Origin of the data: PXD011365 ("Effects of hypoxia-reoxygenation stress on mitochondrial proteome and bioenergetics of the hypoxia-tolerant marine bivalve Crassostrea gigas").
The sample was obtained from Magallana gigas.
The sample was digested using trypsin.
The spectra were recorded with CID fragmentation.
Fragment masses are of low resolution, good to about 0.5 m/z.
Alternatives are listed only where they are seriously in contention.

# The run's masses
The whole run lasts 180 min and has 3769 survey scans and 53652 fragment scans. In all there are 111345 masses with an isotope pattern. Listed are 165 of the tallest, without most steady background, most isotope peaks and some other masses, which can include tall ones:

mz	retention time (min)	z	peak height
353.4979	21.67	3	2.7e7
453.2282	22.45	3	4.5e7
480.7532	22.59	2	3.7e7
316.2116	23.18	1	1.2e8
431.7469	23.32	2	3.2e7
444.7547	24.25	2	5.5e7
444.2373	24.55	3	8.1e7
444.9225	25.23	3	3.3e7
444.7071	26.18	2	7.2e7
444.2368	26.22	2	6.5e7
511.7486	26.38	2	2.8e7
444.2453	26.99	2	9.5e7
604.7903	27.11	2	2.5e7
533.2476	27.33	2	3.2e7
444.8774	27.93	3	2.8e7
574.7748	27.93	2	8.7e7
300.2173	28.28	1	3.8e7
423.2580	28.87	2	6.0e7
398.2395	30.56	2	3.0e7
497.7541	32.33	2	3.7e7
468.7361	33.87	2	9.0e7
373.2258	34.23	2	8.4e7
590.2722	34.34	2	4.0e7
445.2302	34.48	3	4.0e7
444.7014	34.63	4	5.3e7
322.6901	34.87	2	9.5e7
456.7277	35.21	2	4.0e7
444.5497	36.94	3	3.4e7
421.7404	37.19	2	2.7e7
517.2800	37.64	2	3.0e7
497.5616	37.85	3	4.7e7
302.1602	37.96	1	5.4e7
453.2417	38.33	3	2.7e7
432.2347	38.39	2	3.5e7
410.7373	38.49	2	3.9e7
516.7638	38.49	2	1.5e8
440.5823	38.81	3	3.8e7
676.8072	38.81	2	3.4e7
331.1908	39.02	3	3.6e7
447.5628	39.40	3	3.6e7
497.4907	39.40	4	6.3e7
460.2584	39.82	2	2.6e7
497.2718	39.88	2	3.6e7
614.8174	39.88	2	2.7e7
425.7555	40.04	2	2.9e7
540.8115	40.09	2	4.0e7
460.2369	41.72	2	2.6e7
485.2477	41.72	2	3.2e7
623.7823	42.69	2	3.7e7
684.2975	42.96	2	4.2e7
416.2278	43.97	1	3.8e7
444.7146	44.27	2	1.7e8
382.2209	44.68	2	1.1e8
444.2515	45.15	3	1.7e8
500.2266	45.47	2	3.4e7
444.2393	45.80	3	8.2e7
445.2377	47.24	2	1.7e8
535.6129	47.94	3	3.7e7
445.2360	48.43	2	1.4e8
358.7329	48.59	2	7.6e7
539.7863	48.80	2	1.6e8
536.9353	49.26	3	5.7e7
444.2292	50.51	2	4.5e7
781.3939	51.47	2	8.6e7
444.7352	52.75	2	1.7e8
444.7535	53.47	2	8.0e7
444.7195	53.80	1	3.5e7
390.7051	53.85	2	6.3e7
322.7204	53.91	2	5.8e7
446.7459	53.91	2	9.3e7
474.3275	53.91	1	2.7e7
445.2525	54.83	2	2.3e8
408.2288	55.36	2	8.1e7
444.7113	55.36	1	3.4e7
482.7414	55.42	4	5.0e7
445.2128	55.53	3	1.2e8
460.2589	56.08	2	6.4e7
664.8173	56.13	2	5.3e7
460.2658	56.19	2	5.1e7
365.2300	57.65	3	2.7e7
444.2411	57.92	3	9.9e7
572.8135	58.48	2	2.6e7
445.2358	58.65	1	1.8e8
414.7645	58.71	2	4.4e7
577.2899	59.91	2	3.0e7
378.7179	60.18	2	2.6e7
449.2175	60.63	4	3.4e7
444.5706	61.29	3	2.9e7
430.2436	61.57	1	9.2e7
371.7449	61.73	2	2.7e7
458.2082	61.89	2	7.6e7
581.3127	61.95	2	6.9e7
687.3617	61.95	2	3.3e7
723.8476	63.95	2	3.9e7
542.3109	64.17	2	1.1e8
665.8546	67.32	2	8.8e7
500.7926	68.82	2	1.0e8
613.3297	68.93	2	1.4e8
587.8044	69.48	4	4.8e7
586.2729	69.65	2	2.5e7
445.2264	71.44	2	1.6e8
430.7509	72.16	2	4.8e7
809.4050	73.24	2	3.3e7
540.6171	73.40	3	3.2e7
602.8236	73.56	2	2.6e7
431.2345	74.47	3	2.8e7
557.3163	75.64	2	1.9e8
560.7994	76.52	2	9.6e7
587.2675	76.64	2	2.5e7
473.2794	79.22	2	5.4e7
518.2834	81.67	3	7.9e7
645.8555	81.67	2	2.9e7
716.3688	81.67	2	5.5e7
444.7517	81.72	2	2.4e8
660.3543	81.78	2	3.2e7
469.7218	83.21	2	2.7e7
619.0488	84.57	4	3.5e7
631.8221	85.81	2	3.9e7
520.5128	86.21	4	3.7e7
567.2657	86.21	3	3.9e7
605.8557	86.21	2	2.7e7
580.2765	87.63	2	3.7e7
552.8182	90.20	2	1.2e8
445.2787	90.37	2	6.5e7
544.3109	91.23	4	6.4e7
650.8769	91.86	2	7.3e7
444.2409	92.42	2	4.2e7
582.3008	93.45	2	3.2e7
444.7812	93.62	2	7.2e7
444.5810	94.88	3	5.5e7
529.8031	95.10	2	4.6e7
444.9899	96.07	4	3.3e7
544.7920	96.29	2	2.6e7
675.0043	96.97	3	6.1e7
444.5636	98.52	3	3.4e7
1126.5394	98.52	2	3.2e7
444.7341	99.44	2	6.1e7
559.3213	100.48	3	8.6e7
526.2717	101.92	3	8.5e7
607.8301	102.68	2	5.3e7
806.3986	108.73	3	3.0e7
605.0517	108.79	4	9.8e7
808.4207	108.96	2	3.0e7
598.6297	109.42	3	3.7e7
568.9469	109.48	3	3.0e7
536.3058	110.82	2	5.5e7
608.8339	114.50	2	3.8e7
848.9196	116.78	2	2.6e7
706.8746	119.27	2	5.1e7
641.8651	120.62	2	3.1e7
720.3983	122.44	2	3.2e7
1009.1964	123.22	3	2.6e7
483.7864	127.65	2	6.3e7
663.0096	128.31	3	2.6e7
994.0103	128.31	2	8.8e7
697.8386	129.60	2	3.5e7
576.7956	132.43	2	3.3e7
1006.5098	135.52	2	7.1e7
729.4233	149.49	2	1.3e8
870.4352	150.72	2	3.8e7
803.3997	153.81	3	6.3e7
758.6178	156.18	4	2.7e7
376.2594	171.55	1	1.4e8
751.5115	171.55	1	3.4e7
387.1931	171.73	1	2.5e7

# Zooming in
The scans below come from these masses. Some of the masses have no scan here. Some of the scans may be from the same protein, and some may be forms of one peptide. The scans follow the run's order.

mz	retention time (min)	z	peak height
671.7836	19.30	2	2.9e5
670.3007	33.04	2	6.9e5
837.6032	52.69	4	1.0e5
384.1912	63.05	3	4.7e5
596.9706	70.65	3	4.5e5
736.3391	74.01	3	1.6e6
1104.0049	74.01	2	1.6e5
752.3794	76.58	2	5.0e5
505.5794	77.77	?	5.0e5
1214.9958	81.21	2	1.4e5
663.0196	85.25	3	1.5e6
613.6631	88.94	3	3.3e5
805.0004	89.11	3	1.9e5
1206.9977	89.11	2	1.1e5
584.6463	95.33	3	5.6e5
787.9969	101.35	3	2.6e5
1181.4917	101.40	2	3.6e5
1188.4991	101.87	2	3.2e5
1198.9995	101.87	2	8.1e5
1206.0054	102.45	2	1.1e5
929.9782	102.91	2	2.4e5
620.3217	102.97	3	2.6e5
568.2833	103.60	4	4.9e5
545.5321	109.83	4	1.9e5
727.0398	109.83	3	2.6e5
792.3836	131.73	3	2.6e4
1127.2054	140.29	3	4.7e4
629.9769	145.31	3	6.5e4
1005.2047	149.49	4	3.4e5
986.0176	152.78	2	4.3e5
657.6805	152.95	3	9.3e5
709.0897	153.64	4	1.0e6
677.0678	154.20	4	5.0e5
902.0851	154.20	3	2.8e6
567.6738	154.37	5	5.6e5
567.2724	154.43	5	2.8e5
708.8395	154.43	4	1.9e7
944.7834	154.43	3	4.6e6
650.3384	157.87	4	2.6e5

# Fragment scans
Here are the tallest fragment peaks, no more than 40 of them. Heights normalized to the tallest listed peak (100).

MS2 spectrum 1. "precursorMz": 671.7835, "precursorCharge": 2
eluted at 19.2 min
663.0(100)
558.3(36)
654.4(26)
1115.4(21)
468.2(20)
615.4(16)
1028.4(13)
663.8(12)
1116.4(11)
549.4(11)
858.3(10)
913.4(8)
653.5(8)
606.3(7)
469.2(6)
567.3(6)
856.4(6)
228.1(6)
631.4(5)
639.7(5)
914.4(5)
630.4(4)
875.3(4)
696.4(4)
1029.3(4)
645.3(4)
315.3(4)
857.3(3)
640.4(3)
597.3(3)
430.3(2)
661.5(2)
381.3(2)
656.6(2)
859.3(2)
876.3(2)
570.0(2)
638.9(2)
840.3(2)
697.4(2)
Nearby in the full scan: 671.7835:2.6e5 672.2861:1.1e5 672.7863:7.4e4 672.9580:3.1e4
Proposed sequence: INSN(deam)GC(cam)EVSM(ox)SK
Chance of being right: 99%
Peak identities:
228.1 → b2
315.3 → b3
381.3 → y3
430.3 → b4
468.2 → y4
549.4 → y10-H2O++ or y5-H2O
558.3 → y10++
567.3 → y5
615.4 → y11++
663.0 → precursor-H2O++
696.4 → y6
697.4 → y6 M+1
856.4 → y7
858.3 → b8-NH3
859.3 → b8-NH3 M+1
875.3 → b8
876.3 → b8 M+1
913.4 → y8
914.4 → y8 M+1
1028.4 → y9
1029.3 → y9 M+1
1115.4 → y10
1116.4 → y10 M+1

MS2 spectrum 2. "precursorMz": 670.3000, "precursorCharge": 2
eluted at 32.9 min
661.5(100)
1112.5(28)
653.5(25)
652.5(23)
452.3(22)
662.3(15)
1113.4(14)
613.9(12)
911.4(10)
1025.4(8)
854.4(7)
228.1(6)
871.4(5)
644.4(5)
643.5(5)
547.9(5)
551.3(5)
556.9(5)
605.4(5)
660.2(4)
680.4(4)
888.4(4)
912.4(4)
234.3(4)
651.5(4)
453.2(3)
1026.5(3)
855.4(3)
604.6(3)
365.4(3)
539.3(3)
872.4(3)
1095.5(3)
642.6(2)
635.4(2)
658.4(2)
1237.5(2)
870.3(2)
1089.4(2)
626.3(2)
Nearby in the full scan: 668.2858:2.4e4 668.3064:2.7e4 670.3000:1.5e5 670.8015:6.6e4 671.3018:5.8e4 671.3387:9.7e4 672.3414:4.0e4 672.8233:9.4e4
Proposed sequence: INSNGC(pam)EVSMSK
Chance of being right: 90%
Peak identities:
228.1 → b2
234.3 → y2
452.3 → y4
453.2 → y4 M+1
551.3 → y5
556.9 → y10++
613.9 → y11++
660.2 → b6
661.5 → precursor-H2O++
680.4 → y6
854.4 → y7
855.4 → y7 M+1
870.3 → b8-H2O
871.4 → b8-NH3
872.4 → b8-NH3 M+1
888.4 → b8
911.4 → y8
912.4 → y8 M+1
1025.4 → y9
1026.5 → y9 M+1
1089.4 → b10-NH3
1095.5 → y10-NH3
1112.5 → y10
1113.4 → y10 M+1

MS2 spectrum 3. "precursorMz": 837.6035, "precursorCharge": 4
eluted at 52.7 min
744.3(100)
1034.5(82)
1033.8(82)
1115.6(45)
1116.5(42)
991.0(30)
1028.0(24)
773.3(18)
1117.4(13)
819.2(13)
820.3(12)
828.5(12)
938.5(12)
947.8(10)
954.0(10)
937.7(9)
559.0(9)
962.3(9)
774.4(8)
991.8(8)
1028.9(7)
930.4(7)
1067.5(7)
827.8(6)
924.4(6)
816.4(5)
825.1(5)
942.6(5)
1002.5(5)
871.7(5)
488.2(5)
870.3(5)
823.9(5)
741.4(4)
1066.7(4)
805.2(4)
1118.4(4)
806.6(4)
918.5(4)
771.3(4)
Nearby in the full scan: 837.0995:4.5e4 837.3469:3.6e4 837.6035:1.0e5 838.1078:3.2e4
Proposed sequence: no peptide assigned

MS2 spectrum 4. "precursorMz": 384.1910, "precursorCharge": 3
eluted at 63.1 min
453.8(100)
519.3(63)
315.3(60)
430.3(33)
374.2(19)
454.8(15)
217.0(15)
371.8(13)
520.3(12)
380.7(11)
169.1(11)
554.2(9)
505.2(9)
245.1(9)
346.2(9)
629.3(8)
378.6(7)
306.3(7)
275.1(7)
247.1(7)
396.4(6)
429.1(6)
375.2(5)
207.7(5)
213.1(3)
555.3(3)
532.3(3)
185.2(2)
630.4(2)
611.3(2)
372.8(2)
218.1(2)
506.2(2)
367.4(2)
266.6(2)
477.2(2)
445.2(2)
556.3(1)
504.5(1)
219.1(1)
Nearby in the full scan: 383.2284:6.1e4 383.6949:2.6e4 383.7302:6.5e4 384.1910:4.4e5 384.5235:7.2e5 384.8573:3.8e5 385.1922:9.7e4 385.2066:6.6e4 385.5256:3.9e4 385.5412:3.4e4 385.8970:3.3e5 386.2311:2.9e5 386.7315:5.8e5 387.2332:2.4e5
Proposed sequence: LMDMLDERK
Chance of being right: 95%
Peak identities:
217.0 → a2 or y3++
245.1 → b2
396.4 → y6++
453.8 → y7++
519.3 → y8++

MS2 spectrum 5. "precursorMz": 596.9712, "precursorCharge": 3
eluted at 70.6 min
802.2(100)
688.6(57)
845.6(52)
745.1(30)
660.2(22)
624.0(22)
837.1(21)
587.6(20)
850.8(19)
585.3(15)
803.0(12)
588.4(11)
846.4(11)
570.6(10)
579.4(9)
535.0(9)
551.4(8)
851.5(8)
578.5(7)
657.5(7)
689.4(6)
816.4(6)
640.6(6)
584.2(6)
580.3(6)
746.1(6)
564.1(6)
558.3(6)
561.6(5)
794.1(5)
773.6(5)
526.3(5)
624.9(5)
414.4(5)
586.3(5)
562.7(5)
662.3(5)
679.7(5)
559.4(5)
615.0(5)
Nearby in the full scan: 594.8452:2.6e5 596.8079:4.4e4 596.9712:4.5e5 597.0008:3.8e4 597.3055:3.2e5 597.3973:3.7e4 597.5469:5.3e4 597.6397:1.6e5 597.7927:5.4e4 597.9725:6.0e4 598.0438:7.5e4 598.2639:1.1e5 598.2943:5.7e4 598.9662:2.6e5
Proposed sequence: VSNLEEQLDVETKER
Chance of being right: 99%
Peak identities:
526.3 → b5-NH3
535.0 → y13+++
624.0 → y10++
662.3 → y5
688.6 → y11++
745.1 → y12++
802.2 → y13++
845.6 → y14++

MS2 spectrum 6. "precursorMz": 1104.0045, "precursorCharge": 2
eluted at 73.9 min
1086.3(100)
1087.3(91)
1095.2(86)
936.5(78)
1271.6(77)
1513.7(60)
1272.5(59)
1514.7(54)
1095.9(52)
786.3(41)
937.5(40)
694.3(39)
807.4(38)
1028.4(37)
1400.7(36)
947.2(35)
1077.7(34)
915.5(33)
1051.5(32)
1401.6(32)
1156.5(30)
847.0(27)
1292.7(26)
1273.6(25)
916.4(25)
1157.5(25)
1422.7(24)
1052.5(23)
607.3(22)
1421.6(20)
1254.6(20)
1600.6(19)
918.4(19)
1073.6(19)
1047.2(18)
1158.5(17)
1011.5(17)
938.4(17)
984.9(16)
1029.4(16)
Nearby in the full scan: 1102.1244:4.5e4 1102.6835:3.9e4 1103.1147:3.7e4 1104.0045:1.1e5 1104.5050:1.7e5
Proposed sequence: NAEAERDELQDELSSNTTGK
Chance of being right: 99%
Peak identities:
607.3 → y6
694.3 → y7
786.3 → b7
807.4 → y8
847.0 → y15++
915.5 → b8
918.4 → y9-H2O
936.5 → y9
937.5 → y9 M+1
947.2 → y17++
1011.5 → b9-NH3
1028.4 → b9
1029.4 → b9 M+1
1047.2 → y19++
1051.5 → y10
1052.5 → y10 M+1
1095.2 → precursor-H2O++
1156.5 → b10
1157.5 → b10 M+1
1254.6 → b11-NH3
1271.6 → b11
1272.5 → b11 M+1
1292.7 → y12
1400.7 → b12
1401.6 → b12 M+1
1421.6 → y13
1513.7 → b13
1514.7 → b13 M+1
1600.6 → b14

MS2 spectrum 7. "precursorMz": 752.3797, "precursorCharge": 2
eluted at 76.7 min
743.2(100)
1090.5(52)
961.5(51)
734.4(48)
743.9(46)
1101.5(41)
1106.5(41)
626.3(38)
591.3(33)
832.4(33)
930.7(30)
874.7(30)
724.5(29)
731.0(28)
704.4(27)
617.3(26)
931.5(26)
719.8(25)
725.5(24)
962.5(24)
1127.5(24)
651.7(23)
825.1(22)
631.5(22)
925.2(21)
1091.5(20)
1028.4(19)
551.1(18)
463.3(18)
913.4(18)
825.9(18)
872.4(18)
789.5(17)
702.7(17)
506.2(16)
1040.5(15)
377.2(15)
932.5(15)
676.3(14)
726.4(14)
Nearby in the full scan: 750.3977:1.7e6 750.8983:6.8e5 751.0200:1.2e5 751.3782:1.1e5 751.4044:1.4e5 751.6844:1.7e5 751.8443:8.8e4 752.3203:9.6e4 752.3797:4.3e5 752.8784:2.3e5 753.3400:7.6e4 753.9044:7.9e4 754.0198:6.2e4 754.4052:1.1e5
Proposed sequence: VSNLEEQLDVETK
Chance of being right: 99%
Peak identities:
377.2 → y3
591.3 → y5
704.4 → y6
743.2 → precursor-H2O++
832.4 → y7
913.4 → b8
961.5 → y8
962.5 → y8 M+1
1028.4 → b9
1090.5 → y9
1091.5 → y9 M+1
1127.5 → b10

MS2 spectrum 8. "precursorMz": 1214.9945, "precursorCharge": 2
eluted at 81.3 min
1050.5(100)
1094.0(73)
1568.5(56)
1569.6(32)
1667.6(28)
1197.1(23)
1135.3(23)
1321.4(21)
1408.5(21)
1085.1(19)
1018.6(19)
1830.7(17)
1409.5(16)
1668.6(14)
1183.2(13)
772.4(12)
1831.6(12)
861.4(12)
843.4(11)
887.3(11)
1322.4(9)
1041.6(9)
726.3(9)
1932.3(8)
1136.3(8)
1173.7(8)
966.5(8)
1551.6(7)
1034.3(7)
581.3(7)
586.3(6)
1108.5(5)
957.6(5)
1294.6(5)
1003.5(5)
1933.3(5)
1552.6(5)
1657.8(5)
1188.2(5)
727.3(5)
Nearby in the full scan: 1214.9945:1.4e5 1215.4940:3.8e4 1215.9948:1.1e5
Proposed sequence: EISPATYVC(cam)SGETM(ox)DGEM(ox)YEK
Chance of being right: 99%
Peak identities:
581.3 → b6-H2O
586.3 → y4
772.4 → y6
843.4 → b8-H2O
861.4 → b8
887.3 → y7
966.5 → y16++
1003.5 → b9-H2O
1034.3 → y8
1041.6 → y18-H2O++
1050.5 → y18++
1085.1 → y19-H2O++
1094.0 → y19++
1108.5 → b10
1135.3 → y9
1136.3 → y9 M+1
1294.6 → b12
1321.4 → y11
1322.4 → y11 M+1
1408.5 → y12
1409.5 → y12 M+1
1551.6 → y13-NH3
1552.6 → y13-NH3 M+1
1568.5 → y13
1569.6 → y13 M+1
1657.8 → b15
1667.6 → y14
1668.6 → y14 M+1
1830.7 → y15
1831.6 → y15 M+1

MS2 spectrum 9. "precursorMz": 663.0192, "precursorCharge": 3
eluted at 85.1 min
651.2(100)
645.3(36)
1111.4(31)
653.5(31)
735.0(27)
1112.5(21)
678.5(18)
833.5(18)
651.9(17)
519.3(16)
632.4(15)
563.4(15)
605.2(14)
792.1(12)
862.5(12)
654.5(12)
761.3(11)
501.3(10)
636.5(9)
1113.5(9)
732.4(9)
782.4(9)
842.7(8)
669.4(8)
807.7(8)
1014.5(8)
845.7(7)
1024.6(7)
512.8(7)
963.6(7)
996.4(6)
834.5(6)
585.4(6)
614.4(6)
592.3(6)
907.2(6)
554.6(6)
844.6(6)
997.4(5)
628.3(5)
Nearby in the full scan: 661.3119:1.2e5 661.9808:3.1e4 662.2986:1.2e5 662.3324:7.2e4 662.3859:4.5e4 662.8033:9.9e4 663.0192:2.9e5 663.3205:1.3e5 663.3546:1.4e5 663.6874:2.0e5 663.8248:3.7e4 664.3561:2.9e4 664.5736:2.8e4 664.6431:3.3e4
Proposed sequence: KALNQVEQLTTELNTER
Chance of being right: 99%
Peak identities:
501.3 → y4-H2O
512.8 → b9++
519.3 → y4
554.6 → b10-H2O++
563.4 → b10++
632.4 → y5
669.4 → b12-H2O++
678.5 → b12++
735.0 → b13++
761.3 → y6
792.1 → b14++
833.5 → b15-H2O++
842.7 → b15++
862.5 → y7
907.2 → b16++
963.6 → y8
1024.6 → b9

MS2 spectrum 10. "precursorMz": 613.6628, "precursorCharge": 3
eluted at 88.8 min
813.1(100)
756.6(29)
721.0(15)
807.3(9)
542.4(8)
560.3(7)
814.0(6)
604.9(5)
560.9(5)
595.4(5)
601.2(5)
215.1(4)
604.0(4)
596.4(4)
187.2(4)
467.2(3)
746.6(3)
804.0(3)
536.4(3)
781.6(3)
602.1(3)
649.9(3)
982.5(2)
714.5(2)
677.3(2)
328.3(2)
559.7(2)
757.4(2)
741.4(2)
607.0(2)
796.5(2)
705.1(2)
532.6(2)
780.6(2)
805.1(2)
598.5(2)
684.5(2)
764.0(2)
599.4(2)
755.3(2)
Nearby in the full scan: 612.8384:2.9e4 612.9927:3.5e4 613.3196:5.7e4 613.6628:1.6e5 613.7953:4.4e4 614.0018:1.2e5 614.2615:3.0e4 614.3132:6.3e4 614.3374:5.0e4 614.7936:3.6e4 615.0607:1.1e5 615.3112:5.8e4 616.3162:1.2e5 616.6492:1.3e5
Proposed sequence: TLLASNDQQLFNPIHK
Chance of being right: 90%
Peak identities:
187.2 → a2
215.1 → b2
328.3 → b3
677.3 → y11++
721.0 → y12++
756.6 → y13++
804.0 → y14-H2O++
813.1 → y14++

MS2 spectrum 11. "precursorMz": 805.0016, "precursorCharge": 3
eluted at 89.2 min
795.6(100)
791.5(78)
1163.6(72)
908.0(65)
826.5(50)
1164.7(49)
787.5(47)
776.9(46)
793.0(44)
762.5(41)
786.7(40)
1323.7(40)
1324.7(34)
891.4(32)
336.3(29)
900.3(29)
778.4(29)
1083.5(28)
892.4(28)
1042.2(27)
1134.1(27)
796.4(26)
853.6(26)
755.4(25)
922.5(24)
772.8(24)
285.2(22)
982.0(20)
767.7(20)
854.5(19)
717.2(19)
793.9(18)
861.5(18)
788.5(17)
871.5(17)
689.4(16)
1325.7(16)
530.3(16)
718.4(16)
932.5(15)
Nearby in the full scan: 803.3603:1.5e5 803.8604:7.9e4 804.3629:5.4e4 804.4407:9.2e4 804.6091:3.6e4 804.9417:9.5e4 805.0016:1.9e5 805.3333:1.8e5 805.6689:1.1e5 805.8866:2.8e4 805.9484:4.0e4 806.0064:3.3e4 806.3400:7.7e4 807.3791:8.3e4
Relative to scan 8, this peptide measures about 15.99 Da lighter. Shared peaks include that scan's b8. Moved by the same mass, divided by the ion's charge: that scan's y7 to 871.5, y18++ to 1042.2.
Proposed sequence: EISPATYVC(cam)SGETM(ox)DGEMYEK
Chance of being right: 90%
Peak identities:
689.4 → b13-H2O++
762.5 → b7
776.9 → y13++
826.5 → y14++
861.5 → b8
871.5 → y7
908.0 → y15++
922.5 → b17++
1042.2 → y18++

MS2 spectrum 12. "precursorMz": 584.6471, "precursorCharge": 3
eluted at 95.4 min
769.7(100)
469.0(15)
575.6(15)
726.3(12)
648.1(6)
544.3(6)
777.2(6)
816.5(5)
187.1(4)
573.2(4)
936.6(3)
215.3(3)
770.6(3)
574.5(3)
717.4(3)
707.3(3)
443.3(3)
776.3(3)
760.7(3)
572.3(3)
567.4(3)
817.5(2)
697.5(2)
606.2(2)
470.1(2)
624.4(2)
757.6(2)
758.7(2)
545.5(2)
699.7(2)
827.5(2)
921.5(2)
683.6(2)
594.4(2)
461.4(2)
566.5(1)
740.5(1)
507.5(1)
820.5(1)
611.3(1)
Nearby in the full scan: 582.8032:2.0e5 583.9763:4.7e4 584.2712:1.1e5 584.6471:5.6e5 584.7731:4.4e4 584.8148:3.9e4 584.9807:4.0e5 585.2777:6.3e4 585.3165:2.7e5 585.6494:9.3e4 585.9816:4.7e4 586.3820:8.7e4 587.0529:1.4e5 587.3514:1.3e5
Proposed sequence: DVSGVDLLINNHQSLK
Chance of being right: 90%
Peak identities:
187.1 → a2
469.0 → y8-NH3++
573.2 → b6
648.1 → y11++
697.5 → y12++
726.3 → y6
769.7 → y14++

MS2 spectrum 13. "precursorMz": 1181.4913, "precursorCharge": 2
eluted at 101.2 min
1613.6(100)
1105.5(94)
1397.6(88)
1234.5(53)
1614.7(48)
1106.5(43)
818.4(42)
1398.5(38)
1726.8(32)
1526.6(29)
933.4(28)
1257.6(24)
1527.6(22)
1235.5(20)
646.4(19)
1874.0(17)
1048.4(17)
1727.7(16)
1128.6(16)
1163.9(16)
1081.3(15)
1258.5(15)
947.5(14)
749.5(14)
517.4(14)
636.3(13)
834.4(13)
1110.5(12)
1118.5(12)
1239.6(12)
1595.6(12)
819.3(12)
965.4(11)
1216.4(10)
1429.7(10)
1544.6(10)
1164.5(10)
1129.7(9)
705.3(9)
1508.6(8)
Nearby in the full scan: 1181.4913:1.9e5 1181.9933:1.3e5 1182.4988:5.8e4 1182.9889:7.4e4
Proposed sequence: ISC(cam)QFLSEYEGDDGDENEVR
Chance of being right: 99%
Peak identities:
517.4 → y4
636.3 → b5
646.4 → y5
749.5 → b6
818.4 → y7
933.4 → y8
947.5 → b8-H2O
965.4 → b8
1048.4 → y9
1081.3 → y18++
1105.5 → y10
1106.5 → y10 M+1
1110.5 → b9-H2O
1128.6 → b9
1129.7 → b9 M+1
1216.4 → y11-H2O
1234.5 → y11
1235.5 → y11 M+1
1239.6 → b10-H2O
1257.6 → b10
1258.5 → b10 M+1
1397.6 → y12
1398.5 → y12 M+1
1429.7 → b12
1508.6 → y13-H2O
1526.6 → y13
1544.6 → b13
1595.6 → y14-H2O
1613.6 → y14
1614.7 → y14 M+1
1726.8 → y15
1727.7 → y15 M+1

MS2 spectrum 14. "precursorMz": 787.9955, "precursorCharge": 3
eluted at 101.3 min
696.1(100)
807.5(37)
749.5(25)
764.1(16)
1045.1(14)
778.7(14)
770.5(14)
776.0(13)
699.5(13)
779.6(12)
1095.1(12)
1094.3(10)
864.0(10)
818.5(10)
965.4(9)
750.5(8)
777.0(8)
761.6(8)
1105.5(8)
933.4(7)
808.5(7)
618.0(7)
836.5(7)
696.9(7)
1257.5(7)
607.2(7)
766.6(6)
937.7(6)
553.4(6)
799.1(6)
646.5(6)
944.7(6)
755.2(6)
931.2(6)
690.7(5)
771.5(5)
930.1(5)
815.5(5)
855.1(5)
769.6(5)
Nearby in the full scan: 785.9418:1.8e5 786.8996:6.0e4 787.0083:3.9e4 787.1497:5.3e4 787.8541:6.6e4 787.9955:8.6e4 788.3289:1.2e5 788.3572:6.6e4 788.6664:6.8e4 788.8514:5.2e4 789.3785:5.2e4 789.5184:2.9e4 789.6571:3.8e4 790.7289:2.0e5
Same neutral mass as scan 13, at another charge and at about the same time. Shared peaks include scan 13's b6, b8, b10, y5, y7, y8 and y10.
Proposed sequence: ISC(cam)QFLSEYEGDDGDENEVR
Chance of being right: 99%
Peak identities:
553.4 → y10++
618.0 → y11++
646.5 → y5
699.5 → y12++
749.5 → b6
750.5 → b6 M+1
764.1 → y13++ or b13-H2O++
807.5 → y14++
818.5 → y7
836.5 → b7
864.0 → y15++
933.4 → y8
937.7 → y16++
965.4 → b8
1045.1 → b18++
1094.3 → b19++
1105.5 → y10
1257.5 → b10

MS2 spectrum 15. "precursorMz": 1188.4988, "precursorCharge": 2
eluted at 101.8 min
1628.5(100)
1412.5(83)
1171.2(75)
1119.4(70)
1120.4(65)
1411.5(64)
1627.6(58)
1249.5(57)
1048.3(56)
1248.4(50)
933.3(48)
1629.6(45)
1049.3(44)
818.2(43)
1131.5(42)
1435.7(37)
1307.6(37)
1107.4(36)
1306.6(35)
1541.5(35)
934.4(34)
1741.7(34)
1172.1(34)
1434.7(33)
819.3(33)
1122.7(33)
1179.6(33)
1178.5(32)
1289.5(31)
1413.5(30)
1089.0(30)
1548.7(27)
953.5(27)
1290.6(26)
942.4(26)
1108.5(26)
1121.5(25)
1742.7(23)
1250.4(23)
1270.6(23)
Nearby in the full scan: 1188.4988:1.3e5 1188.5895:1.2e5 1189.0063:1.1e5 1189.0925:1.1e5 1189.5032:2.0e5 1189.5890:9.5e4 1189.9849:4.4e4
Proposed sequence: ISC(cam)QFLSEYEGD(me)DGDENEVR
Chance of being right: 30%
Peak identities:
818.2 → y7
933.3 → y8
934.4 → y8 M+1
1119.4 → y10
1179.6 → precursor-H2O++
1248.4 → y11
1411.5 → y12
1627.6 → y14

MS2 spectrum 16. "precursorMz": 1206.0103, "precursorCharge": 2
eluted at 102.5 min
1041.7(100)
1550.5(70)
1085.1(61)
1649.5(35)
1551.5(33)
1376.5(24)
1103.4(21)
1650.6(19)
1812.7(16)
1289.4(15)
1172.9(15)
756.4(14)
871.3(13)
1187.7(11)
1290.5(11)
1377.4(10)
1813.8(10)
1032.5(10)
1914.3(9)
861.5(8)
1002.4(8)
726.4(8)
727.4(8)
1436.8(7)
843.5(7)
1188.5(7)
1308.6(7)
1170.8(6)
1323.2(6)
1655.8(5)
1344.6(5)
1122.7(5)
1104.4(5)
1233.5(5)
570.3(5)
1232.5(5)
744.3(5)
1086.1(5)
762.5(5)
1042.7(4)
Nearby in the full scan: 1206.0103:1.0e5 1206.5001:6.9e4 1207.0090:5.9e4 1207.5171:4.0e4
Relative to scan 11, the neutral mass is about 1.98 Da lighter. Recurring here: that scan's b7, b8 and y7.
Proposed sequence: EISPATYVC(pam)SGETMDGEMYEK
Chance of being right: 90%
Peak identities:
570.3 → y4
744.3 → b7-H2O
756.4 → y6
762.5 → b7
843.5 → b8-H2O
861.5 → b8
871.3 → y7
1002.4 → y8
1032.5 → y18-H2O++
1041.7 → y18++
1085.1 → y19++
1103.4 → y9
1122.7 → b10
1232.5 → y10
1289.4 → y11
1308.6 → b12
1376.5 → y12
1377.4 → y12 M+1
1550.5 → y13
1551.5 → y13 M+1
1649.5 → y14
1650.6 → y14 M+1
1655.8 → b15
1812.7 → y15
1813.8 → y15 M+1

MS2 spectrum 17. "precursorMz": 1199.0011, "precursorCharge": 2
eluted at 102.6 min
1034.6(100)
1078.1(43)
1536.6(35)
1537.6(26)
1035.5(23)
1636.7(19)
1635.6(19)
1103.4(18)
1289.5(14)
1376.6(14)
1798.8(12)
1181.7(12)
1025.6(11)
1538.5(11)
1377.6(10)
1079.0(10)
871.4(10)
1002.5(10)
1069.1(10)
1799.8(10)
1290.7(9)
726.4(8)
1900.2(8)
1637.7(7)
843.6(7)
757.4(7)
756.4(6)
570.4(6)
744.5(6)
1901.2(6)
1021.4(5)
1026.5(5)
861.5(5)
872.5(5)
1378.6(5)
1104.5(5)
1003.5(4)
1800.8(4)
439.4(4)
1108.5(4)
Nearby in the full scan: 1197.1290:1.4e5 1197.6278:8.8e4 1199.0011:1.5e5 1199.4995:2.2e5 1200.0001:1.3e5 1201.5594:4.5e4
Against scan 16, the neutral mass is about 14.02 Da lighter. The peaks in common include that scan's b8, y4, y6, y7, y8, y9, y11 and y12. Moved by the same mass, divided by the ion's charge: scan 16's b10 to 1108.5, y13 to 1536.6, y14 to 1635.6, y15 to 1798.8, y18++ to 1034.6.
Proposed sequence: EISPATYVC(cam)SGETMDGEMYEK
Chance of being right: 99%
Peak identities:
439.4 → y3
570.4 → y4
744.5 → b7-H2O
756.4 → y6
843.6 → b8-H2O
861.5 → b8
871.4 → y7
872.5 → y7 M+1
1002.5 → y8
1021.4 → b9
1025.6 → y18-H2O++
1034.6 → y18++
1069.1 → y19-H2O++
1078.1 → y19++
1103.4 → y9
1104.5 → y9 M+1
1108.5 → b10
1289.5 → y11
1290.7 → y11 M+1
1376.6 → y12
1536.6 → y13
1537.6 → y13 M+1
1635.6 → y14
1636.7 → y14 M+1
1798.8 → y15
1799.8 → y15 M+1

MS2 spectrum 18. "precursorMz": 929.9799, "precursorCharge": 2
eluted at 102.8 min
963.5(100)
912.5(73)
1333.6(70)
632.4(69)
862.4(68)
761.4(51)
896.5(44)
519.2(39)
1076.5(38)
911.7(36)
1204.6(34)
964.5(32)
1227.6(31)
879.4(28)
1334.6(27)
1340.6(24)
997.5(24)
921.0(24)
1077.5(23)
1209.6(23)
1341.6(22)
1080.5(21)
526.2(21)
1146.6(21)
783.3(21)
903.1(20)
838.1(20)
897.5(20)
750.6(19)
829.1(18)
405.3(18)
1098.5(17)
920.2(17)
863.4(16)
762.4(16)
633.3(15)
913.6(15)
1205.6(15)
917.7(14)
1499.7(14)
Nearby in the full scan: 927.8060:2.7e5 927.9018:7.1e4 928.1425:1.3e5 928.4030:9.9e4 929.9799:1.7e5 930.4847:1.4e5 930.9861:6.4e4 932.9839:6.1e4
Against scan 9, the neutral mass is about 128.09 Da lighter. Shared peaks include scan 9's y4, y5, y6, y7 and y8. Moved by the same mass: scan 9's b9 to 896.5 (b8 here).
Proposed sequence: ALNQVEQLTTELNTER
Chance of being right: 99%
Peak identities:
405.3 → y3
519.2 → y4
526.2 → b5
632.4 → y5
633.3 → y5 M+1
761.4 → y6
762.4 → y6 M+1
783.3 → b7
829.1 → y14-H2O++
838.1 → y14++
862.4 → y7
863.4 → y7 M+1
879.4 → b8-NH3
896.5 → b8
897.5 → b8 M+1
921.0 → precursor-H2O++
963.5 → y8
964.5 → y8 M+1
997.5 → b9
1076.5 → y9
1077.5 → y9 M+1
1080.5 → b10-H2O
1098.5 → b10
1204.6 → y10
1205.6 → y10 M+1
1209.6 → b11-H2O
1227.6 → b11
1333.6 → y11
1334.6 → y11 M+1
1340.6 → b12
1341.6 → b12 M+1

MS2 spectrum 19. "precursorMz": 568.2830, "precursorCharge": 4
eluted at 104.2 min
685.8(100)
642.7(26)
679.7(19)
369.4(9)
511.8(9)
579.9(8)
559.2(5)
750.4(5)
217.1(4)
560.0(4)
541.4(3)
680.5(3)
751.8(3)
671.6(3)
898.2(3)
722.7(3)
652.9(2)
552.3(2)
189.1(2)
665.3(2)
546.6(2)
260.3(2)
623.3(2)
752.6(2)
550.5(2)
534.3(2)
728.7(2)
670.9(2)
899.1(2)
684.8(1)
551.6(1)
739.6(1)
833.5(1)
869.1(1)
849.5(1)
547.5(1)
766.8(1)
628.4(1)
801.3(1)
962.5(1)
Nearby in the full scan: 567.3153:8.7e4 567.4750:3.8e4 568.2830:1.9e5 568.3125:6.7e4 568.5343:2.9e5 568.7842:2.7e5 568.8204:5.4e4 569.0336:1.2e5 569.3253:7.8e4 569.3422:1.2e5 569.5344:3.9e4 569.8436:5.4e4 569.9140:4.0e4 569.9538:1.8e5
Proposed sequence: SEEGMPHMIC(cam)RPPFIVEIK
Chance of being right: 99%
Peak identities:
189.1 → a2
217.1 → b2
260.3 → y2
579.9 → y14+++
642.7 → y16+++
679.7 → y17-H2O+++ or y17-NH3+++
685.8 → y17+++
750.4 → b7-H2O
751.8 → y12++

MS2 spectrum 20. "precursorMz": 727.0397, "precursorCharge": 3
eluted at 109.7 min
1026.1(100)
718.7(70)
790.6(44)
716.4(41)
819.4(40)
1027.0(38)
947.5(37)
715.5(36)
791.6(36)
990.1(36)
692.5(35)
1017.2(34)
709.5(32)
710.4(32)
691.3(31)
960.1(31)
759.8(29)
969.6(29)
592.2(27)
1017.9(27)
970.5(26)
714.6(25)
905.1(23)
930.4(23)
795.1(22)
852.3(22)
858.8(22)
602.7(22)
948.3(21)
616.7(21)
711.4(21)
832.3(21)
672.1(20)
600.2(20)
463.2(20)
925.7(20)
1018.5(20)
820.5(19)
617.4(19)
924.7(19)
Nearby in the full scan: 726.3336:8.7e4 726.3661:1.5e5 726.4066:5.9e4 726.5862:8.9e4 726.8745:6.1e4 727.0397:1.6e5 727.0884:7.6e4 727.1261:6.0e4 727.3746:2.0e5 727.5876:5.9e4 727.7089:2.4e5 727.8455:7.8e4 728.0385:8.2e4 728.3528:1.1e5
Proposed sequence: KLENDLKDYIQQVEMANK
Chance of being right: 99%
Peak identities:
463.2 → y4
592.2 → y5
600.2 → b5
616.7 → b10++ or b15+++
691.3 → y6
790.6 → y13++
819.4 → y7
820.5 → y7 M+1
905.1 → y15++
924.7 → b15++
930.4 → y8-NH3
947.5 → y8
948.3 → y8 M+1
960.1 → b16++
969.6 → y16++
1017.2 → b17++
1026.1 → y17++

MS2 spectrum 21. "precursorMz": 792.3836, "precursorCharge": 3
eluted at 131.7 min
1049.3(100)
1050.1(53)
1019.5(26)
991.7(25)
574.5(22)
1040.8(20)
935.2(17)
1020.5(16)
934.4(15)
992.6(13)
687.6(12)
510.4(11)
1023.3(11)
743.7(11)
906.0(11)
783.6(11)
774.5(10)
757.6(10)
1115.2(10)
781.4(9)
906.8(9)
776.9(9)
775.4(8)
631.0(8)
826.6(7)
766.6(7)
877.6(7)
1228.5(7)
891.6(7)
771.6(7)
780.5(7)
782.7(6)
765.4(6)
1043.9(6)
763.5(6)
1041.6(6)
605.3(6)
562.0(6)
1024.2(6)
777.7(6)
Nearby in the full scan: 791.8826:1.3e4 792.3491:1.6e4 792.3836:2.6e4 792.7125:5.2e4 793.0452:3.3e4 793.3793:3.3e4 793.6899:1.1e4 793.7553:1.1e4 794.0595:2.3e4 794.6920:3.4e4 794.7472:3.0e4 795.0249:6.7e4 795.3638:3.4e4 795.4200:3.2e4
Proposed sequence: FMDNGGC(cam)GYLLKPGFLLSDDR
Chance of being right: 90%
Peak identities:
510.4 → y9++
574.5 → y10++
631.0 → y11++
687.6 → y12++
743.7 → y20+++
765.4 → b7-NH3
906.0 → y16++
934.4 → y17++
991.7 → y18++
1019.5 → y9
1020.5 → y9 M+1
1049.3 → y19++
1228.5 → b11

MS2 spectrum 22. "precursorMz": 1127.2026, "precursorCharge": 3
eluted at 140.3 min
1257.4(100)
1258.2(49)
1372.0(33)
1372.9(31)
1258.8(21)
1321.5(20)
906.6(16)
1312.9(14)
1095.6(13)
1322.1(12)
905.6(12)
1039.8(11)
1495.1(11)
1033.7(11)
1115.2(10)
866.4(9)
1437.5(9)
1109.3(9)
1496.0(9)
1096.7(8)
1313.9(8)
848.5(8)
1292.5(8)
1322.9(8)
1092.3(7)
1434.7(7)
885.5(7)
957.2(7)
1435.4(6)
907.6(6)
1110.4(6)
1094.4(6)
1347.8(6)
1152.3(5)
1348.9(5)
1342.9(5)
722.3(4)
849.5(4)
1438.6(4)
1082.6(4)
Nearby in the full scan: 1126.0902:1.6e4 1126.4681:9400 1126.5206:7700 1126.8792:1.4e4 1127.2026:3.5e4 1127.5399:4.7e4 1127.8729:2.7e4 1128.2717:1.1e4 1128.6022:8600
Proposed sequence: VYQDMTQPIINYYISSSHNTYLTDDQLR with an M+1 precursor
Chance of being right: 45%
Alternative assignments: VYQDMTQPIINYYISSSHN(deam)TYLTDDQLR, probability 15%; VYQDMTQPIIN(deam)YYISSSHNTYLTDDQLR, probability 10%; VYQDMTQPIINYYISSSHNTYLTDDQ(deam)LR, probability 5%
Peak identities for the first candidate:
866.4 → b7
906.6 → b15-H2O++
957.2 → y16++
1039.8 → y26+++
1095.6 → y18++
1152.3 → y19++
1257.4 → y21++
1321.5 → y22++
1372.0 → y23++
1437.5 → y24++
1495.1 → y25++

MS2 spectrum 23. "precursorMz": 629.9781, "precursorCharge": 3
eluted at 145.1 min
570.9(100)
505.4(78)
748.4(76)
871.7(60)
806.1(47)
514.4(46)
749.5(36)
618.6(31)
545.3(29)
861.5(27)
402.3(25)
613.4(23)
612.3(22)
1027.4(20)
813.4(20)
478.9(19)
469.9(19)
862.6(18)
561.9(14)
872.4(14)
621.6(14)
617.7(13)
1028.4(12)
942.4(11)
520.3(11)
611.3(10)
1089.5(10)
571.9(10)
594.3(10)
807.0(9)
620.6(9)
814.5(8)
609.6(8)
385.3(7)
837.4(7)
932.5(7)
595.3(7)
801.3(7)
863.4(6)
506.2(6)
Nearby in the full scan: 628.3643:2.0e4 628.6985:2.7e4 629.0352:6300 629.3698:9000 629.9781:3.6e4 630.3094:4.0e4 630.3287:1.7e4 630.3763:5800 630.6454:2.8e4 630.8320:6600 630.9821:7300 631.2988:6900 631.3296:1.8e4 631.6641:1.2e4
Proposed sequence: HPQSEEFTALIDELMK
Chance of being right: 90%
Peak identities:
469.9 → b8-H2O++
478.9 → b8++
505.4 → b9-H2O++
514.4 → b9++
520.3 → y4
561.9 → b10-H2O++
570.9 → b10++
618.6 → b11-H2O++
748.4 → y6
806.1 → b14++
837.4 → b7-H2O
861.5 → y7
862.6 → y7 M+1
871.7 → b15++
932.5 → y8
1027.4 → b9
1028.4 → b9 M+1

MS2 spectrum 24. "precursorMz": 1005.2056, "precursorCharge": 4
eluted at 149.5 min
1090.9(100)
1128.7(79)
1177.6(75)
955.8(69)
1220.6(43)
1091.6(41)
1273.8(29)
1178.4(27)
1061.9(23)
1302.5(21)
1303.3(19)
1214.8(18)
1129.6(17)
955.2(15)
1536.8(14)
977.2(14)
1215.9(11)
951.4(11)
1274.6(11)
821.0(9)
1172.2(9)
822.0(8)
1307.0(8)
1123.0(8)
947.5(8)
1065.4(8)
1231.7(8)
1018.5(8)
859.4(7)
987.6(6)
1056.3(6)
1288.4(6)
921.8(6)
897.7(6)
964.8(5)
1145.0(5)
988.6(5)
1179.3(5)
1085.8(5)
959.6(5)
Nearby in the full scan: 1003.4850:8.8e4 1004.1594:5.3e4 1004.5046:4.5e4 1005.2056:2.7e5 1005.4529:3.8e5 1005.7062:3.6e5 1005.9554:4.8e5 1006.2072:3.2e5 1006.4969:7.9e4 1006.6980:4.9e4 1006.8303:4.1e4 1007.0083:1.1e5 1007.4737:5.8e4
Proposed sequence: no reliable match

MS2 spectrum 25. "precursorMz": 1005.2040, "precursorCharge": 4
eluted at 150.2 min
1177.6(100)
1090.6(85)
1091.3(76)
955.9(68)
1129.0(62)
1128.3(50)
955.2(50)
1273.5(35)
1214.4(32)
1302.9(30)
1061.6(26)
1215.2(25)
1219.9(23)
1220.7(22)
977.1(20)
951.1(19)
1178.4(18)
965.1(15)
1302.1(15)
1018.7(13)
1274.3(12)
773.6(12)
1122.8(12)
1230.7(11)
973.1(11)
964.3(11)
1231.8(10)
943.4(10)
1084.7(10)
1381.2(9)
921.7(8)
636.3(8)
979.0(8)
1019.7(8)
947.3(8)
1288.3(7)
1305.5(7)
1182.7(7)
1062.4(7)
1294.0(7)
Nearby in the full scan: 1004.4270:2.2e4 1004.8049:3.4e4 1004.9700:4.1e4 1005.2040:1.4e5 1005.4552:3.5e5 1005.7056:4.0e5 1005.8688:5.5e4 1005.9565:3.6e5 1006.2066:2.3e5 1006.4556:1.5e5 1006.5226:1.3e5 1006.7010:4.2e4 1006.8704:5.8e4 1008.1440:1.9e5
Proposed sequence: unassigned

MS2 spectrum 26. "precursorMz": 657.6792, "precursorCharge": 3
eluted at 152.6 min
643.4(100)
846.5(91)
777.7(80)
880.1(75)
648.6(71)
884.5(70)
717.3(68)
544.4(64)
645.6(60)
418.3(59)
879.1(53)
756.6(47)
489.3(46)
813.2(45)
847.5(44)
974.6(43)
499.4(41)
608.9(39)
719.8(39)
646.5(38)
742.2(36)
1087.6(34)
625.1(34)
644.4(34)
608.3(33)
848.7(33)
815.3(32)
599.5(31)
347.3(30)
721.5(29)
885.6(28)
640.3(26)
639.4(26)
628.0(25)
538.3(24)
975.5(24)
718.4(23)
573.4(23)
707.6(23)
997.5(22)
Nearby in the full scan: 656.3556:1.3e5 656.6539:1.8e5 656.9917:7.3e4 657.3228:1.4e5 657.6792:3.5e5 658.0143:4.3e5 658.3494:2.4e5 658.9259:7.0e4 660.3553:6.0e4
Proposed sequence: TLDAEILQLQEDLAAAEK
Chance of being right: 99%
Peak identities:
347.3 → y3
418.3 → y4
489.3 → y5
499.4 → b9++
544.4 → y10++
608.3 → y11++
628.0 → b11++
643.4 → b6
644.4 → b6 M+1
717.3 → y7
718.4 → y7 M+1
721.5 → y13++
742.2 → b13++
756.6 → b7
777.7 → b14++
813.2 → b15++
846.5 → y8
847.5 → y8 M+1
879.1 → y16++
884.5 → b8
885.6 → b8 M+1
974.6 → y9
975.5 → y9 M+1
997.5 → b9
1087.6 → y10

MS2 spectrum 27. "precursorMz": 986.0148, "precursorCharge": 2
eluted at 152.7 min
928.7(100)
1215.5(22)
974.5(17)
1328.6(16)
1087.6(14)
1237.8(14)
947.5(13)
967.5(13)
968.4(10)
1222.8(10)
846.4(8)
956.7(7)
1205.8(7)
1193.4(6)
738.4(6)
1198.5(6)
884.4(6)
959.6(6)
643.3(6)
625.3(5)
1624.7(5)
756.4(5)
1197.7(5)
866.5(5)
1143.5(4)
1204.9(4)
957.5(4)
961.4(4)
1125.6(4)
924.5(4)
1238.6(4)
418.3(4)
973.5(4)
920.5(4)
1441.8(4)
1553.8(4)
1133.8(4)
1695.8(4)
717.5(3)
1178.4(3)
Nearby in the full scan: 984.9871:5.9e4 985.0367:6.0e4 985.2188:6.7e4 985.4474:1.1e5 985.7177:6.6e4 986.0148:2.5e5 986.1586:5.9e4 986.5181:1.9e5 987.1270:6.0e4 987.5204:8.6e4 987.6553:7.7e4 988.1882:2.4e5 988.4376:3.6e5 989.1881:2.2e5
Same neutral mass as scan 26, in a different charge state and at about the same time. Recurring here: that scan's b6, b7, b8, y4, y7, y8, y9 and y10.
Proposed sequence: TLDAEILQLQEDLAAAEK
Chance of being right: 99%
Peak identities:
418.3 → y4
625.3 → b6-H2O
643.3 → b6
717.5 → y7
738.4 → b7-H2O
756.4 → b7
846.4 → y8
866.5 → b8-H2O
884.4 → b8
974.5 → y9
1087.6 → y10
1125.6 → b10
1198.5 → y11-NH3
1215.5 → y11
1328.6 → y12
1441.8 → y13
1695.8 → b16

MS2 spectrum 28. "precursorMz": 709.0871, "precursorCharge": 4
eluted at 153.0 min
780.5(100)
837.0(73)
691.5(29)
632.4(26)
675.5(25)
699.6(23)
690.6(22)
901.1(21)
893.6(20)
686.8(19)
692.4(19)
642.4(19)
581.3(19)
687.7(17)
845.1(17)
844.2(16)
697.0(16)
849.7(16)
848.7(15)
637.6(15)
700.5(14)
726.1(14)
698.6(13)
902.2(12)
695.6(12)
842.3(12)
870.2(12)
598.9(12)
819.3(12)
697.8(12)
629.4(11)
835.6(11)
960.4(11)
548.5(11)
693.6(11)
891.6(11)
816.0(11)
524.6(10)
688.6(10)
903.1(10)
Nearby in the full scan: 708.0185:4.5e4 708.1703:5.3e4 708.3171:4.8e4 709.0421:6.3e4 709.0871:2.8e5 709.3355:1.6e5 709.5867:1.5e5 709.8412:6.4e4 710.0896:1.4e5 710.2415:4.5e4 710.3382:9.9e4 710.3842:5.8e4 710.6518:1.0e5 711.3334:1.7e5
Proposed sequence: KIDN(deam)DFANELIEFSTGYEHGEYIK
Chance of being right: 45%
Alternative assignments: KIDNDFAN(deam)ELIEFSTGYEHGEYIK, probability 30%
The peaks do not settle the modification site.
Peak identities for the first candidate:
780.5 → y13++
837.0 → y14++
870.2 → b15++
893.6 → y15++

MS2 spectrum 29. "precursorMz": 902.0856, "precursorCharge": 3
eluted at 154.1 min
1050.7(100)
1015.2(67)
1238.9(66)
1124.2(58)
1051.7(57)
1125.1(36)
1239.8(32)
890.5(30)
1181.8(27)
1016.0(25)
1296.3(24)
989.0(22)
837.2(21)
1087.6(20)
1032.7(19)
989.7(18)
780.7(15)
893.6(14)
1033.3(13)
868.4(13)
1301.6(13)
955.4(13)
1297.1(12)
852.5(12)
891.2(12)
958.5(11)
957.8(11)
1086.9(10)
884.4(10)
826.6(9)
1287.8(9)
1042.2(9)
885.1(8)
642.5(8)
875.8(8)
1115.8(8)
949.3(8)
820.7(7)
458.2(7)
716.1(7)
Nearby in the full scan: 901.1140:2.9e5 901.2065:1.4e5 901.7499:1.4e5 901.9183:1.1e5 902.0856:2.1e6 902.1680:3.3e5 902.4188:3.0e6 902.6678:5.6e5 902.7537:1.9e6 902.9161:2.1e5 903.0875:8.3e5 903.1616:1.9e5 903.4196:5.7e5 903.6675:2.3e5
Proposed sequence: IDNDFANELIEFSTGYEHGEYIK
Chance of being right: 99%
Peak identities:
458.2 → b4
642.5 → y11++
716.1 → y12++
780.7 → y13++
837.2 → y14++
884.4 → y15-H2O++
893.6 → y15++
957.8 → y16++
1015.2 → y17++
1032.7 → b9
1050.7 → y18++
1124.2 → y19++
1181.8 → y20++
1238.9 → y21++
1296.3 → y22++

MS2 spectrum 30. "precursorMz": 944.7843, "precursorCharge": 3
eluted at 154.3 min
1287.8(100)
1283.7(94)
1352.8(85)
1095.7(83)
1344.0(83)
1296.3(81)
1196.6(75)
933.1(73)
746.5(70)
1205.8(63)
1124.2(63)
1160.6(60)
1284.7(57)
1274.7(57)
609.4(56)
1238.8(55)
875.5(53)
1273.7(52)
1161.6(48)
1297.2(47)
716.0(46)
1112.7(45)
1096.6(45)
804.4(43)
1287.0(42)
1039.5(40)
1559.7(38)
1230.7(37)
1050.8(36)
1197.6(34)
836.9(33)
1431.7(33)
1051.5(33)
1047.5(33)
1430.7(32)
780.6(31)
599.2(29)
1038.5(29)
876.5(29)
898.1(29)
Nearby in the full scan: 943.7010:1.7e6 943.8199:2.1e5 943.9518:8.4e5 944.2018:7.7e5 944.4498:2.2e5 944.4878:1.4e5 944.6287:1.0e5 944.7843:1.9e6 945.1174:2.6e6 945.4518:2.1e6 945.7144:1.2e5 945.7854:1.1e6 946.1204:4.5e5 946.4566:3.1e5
Compared with scan 29, this peptide measures about 128.10 Da heavier. Recurring here: that scan's y12++, y13++, y14++, y18++, y19++, y21++ and y22++. Shifted by that mass: that scan's b9 to 1160.6 (b10 here).
Proposed sequence: KIDNDFANELIEFSTGYEHGEYIK
Chance of being right: 99%
Peak identities:
599.2 → y10++
609.4 → y5
716.0 → y12++
746.5 → y6
780.6 → y13++
804.4 → b7
836.9 → y14++
875.5 → y7
876.5 → y7 M+1
898.1 → b16++
1038.5 → y8
1047.5 → b9
1050.8 → y18++
1095.7 → y9
1096.6 → y9 M+1
1112.7 → b19++
1124.2 → y19++
1160.6 → b10
1161.6 → b10 M+1
1196.6 → y10
1197.6 → y10 M+1
1205.8 → b21++
1238.8 → y21++
1273.7 → b11
1283.7 → y11
1284.7 → y11 M+1
1296.3 → y22++
1344.0 → b23++
1352.8 → y23++
1430.7 → y12
1431.7 → y12 M+1
1559.7 → y13

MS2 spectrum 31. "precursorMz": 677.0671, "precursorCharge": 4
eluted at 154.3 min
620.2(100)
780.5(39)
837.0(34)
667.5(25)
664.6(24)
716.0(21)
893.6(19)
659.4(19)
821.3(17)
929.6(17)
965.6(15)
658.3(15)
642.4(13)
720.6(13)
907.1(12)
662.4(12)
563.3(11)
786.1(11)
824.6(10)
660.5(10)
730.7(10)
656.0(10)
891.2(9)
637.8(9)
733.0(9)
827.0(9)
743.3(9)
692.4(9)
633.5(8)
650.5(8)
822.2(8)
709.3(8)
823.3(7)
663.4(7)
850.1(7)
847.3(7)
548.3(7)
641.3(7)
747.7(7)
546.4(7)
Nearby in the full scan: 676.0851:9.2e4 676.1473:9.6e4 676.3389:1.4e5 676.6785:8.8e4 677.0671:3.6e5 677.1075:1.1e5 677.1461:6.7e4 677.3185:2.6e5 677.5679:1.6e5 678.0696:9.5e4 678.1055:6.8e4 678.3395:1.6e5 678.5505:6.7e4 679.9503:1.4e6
Proposed sequence: IDNDFANELIEFSTGYEHGEYIK with an M+1 precursor
Chance of being right: 90%
Peak identities:
548.3 → y9++
637.8 → b11++
642.4 → y11++
658.3 → b6-H2O
659.4 → b6-NH3
660.5 → b6-NH3 M+1
716.0 → y12++
780.5 → y13++
837.0 → y14++
893.6 → y15++

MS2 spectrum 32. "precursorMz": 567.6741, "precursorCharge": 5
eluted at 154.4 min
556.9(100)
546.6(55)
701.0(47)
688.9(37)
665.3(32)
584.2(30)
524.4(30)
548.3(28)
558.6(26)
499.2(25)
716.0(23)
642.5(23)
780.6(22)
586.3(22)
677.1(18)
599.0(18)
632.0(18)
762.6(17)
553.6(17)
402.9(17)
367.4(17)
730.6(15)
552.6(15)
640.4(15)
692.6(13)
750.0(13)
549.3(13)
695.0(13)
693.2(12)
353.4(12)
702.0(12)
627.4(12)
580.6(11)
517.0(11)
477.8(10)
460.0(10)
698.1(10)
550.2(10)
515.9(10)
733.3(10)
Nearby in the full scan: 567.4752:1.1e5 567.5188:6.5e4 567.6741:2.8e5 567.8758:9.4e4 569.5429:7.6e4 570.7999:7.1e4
Proposed sequence: KIDNDFANELIEFSTGYEHGEYIK with an M+2 precursor
Chance of being right: 99%
Peak identities:
367.4 → b6++
402.9 → b7++
460.0 → b8++
524.4 → b9++
586.3 → b5
701.0 → y18+++
716.0 → y12++
733.3 → b6
780.6 → y13++

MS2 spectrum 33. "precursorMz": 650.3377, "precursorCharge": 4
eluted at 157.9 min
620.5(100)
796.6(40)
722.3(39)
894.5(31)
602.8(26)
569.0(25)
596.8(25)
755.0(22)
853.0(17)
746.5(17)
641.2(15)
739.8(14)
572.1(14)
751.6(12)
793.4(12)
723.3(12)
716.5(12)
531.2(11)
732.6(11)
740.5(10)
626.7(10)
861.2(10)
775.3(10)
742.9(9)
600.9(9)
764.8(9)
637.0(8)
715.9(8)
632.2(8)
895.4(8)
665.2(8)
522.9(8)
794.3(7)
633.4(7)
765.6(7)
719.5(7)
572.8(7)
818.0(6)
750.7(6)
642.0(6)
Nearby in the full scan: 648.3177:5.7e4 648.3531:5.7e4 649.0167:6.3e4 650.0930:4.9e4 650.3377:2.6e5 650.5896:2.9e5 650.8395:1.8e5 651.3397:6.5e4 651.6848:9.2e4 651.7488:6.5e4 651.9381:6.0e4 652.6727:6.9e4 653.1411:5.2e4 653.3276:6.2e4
Proposed sequence: HTHLQSVLQVGYDLITAGNFGAEK
Chance of being right: 99%
Peak identities:
522.9 → b9++
600.9 → b11++
665.2 → y6
719.5 → y14-H2O++
722.3 → y7
723.3 → y7 M+1
739.8 → b13++
793.4 → y8
794.3 → y8 M+1
796.6 → b14++
853.0 → b15++
894.5 → y9
895.4 → y9 M+1

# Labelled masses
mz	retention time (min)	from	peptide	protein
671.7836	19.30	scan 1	INSN(deam)GC(cam)EVSM(ox)SK	Complement component 1 Q subcomponent-binding protein, mitochondrial (K1PX73)
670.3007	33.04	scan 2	INSNGC(pam)EVSMSK	Complement component 1 Q subcomponent-binding protein, mitochondrial (K1PX73)
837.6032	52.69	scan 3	no label	-
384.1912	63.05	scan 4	LMDMLDERK	Complement component 1 Q subcomponent-binding protein, mitochondrial (K1PX73)
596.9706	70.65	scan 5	VSNLEEQLDVETKER	Myosin heavy chain, non-muscle (K1QXX7)
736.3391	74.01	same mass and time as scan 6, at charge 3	NAEAERDELQDELSSNTTGK	Myosin heavy chain, non-muscle (K1QXX7)
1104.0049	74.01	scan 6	NAEAERDELQDELSSNTTGK	Myosin heavy chain, non-muscle (K1QXX7)
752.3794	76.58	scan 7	VSNLEEQLDVETK	Myosin heavy chain, non-muscle (K1QXX7)
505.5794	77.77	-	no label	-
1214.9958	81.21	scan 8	EISPATYVC(cam)SGETM(ox)DGEM(ox)YEK	Complement component 1 Q subcomponent-binding protein, mitochondrial (K1PX73)
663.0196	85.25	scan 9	KALNQVEQLTTELNTER	Myosin heavy chain, non-muscle (K1QXX7)
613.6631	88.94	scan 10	TLLASNDQQLFNPIHK	Phosphoinositide phospholipase C (A0A8W8NCW9)
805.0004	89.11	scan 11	EISPATYVC(cam)SGETM(ox)DGEMYEK	Complement component 1 Q subcomponent-binding protein, mitochondrial (K1PX73)
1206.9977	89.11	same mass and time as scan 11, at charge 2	EISPATYVC(cam)SGETM(ox)DGEMYEK	Complement component 1 Q subcomponent-binding protein, mitochondrial (K1PX73)
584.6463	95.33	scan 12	DVSGVDLLINNHQSLK	Spectrin beta chain (K1QFR9)
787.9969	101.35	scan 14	ISC(cam)QFLSEYEGDDGDENEVR	Complement component 1 Q subcomponent-binding protein, mitochondrial (K1PX73)
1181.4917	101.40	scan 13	ISC(cam)QFLSEYEGDDGDENEVR	Complement component 1 Q subcomponent-binding protein, mitochondrial (K1PX73)
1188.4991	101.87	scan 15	ISC(cam)QFLSEYEGD(me)DGDENEVR (only a guess)	Complement component 1 Q subcomponent-binding protein, mitochondrial (K1PX73), if the peptide is right
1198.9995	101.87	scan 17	EISPATYVC(cam)SGETMDGEMYEK	Complement component 1 Q subcomponent-binding protein, mitochondrial (K1PX73)
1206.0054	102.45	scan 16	EISPATYVC(pam)SGETMDGEMYEK	Complement component 1 Q subcomponent-binding protein, mitochondrial (K1PX73)
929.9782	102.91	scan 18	ALNQVEQLTTELNTER	Myosin heavy chain, non-muscle (K1QXX7)
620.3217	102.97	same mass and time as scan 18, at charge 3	ALNQVEQLTTELNTER	Myosin heavy chain, non-muscle (K1QXX7)
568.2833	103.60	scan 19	SEEGMPHMIC(cam)RPPFIVEIK	Complement component 1 Q subcomponent-binding protein, mitochondrial (K1PX73)
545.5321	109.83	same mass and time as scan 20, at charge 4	KLENDLKDYIQQVEMANK	Myosin heavy chain, non-muscle (K1QXX7)
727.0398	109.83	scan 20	KLENDLKDYIQQVEMANK	Myosin heavy chain, non-muscle (K1QXX7)
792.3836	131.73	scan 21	FMDNGGC(cam)GYLLKPGFLLSDDR	Phosphoinositide phospholipase C (A0A8W8NCW9)
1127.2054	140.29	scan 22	VYQDMTQPIINYYISSSHNTYLTDDQLR with an M+1 precursor (only a guess)	Phosphoinositide phospholipase C (A0A8W8NCW9), if the peptide is right
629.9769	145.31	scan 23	HPQSEEFTALIDELMK	Spectrin beta chain (K1QFR9)
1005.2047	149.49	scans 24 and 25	no label	-
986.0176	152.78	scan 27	TLDAEILQLQEDLAAAEK	Myosin heavy chain, non-muscle (K1QXX7)
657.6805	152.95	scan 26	TLDAEILQLQEDLAAAEK	Myosin heavy chain, non-muscle (K1QXX7)
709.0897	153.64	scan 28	KIDN(deam)DFANELIEFSTGYEHGEYIK (only a guess)	Complement component 1 Q subcomponent-binding protein, mitochondrial (K1PX73), if the peptide is right
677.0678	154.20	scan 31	IDNDFANELIEFSTGYEHGEYIK with an M+1 precursor	Complement component 1 Q subcomponent-binding protein, mitochondrial (K1PX73)
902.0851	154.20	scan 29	IDNDFANELIEFSTGYEHGEYIK	Complement component 1 Q subcomponent-binding protein, mitochondrial (K1PX73)
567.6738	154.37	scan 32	KIDNDFANELIEFSTGYEHGEYIK with an M+2 precursor	Complement component 1 Q subcomponent-binding protein, mitochondrial (K1PX73)
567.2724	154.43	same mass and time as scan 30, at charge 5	KIDNDFANELIEFSTGYEHGEYIK	Complement component 1 Q subcomponent-binding protein, mitochondrial (K1PX73)
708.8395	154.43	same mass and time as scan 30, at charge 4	KIDNDFANELIEFSTGYEHGEYIK	Complement component 1 Q subcomponent-binding protein, mitochondrial (K1PX73)
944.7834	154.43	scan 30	KIDNDFANELIEFSTGYEHGEYIK	Complement component 1 Q subcomponent-binding protein, mitochondrial (K1PX73)
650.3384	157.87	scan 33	HTHLQSVLQVGYDLITAGNFGAEK	Spectrin beta chain (K1QFR9)

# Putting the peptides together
- Scans 1, 2, 4, 8, 11, 13, 14, 16, 17, 19, 29, 30, 31 and 32: 7 peptides of Complement component 1 Q subcomponent-binding protein, mitochondrial (CGI_10004885, K1PX73, Magallana gigas). These scans cover residues 133-144, 170-188, 197-216 and 230-282 of its 294 residues. Scans 15 and 28 may belong here too.
- Scans 5, 6, 7, 9, 18, 20, 26 and 27: 7 peptides of Myosin heavy chain, non-muscle (CGI_10008717, K1QXX7, Magallana gigas). These scans cover residues 1385-1402, 1448-1465, 1469-1488, 1525-1541 and 1587-1601 of its 1727 residues.
- Scans 10 and 21: 2 peptides of Phosphoinositide phospholipase C (A0A8W8NCW9, Magallana gigas). These scans cover residues 296-311 and 605-625 of its 762 residues. Scan 22 may belong here too.
- Scans 12, 23 and 33: 3 peptides of Spectrin beta chain (CGI_10013845, K1QFR9, Magallana gigas). These scans cover residues 686-709, 1553-1568 and 1938-1953 of its 2419 residues.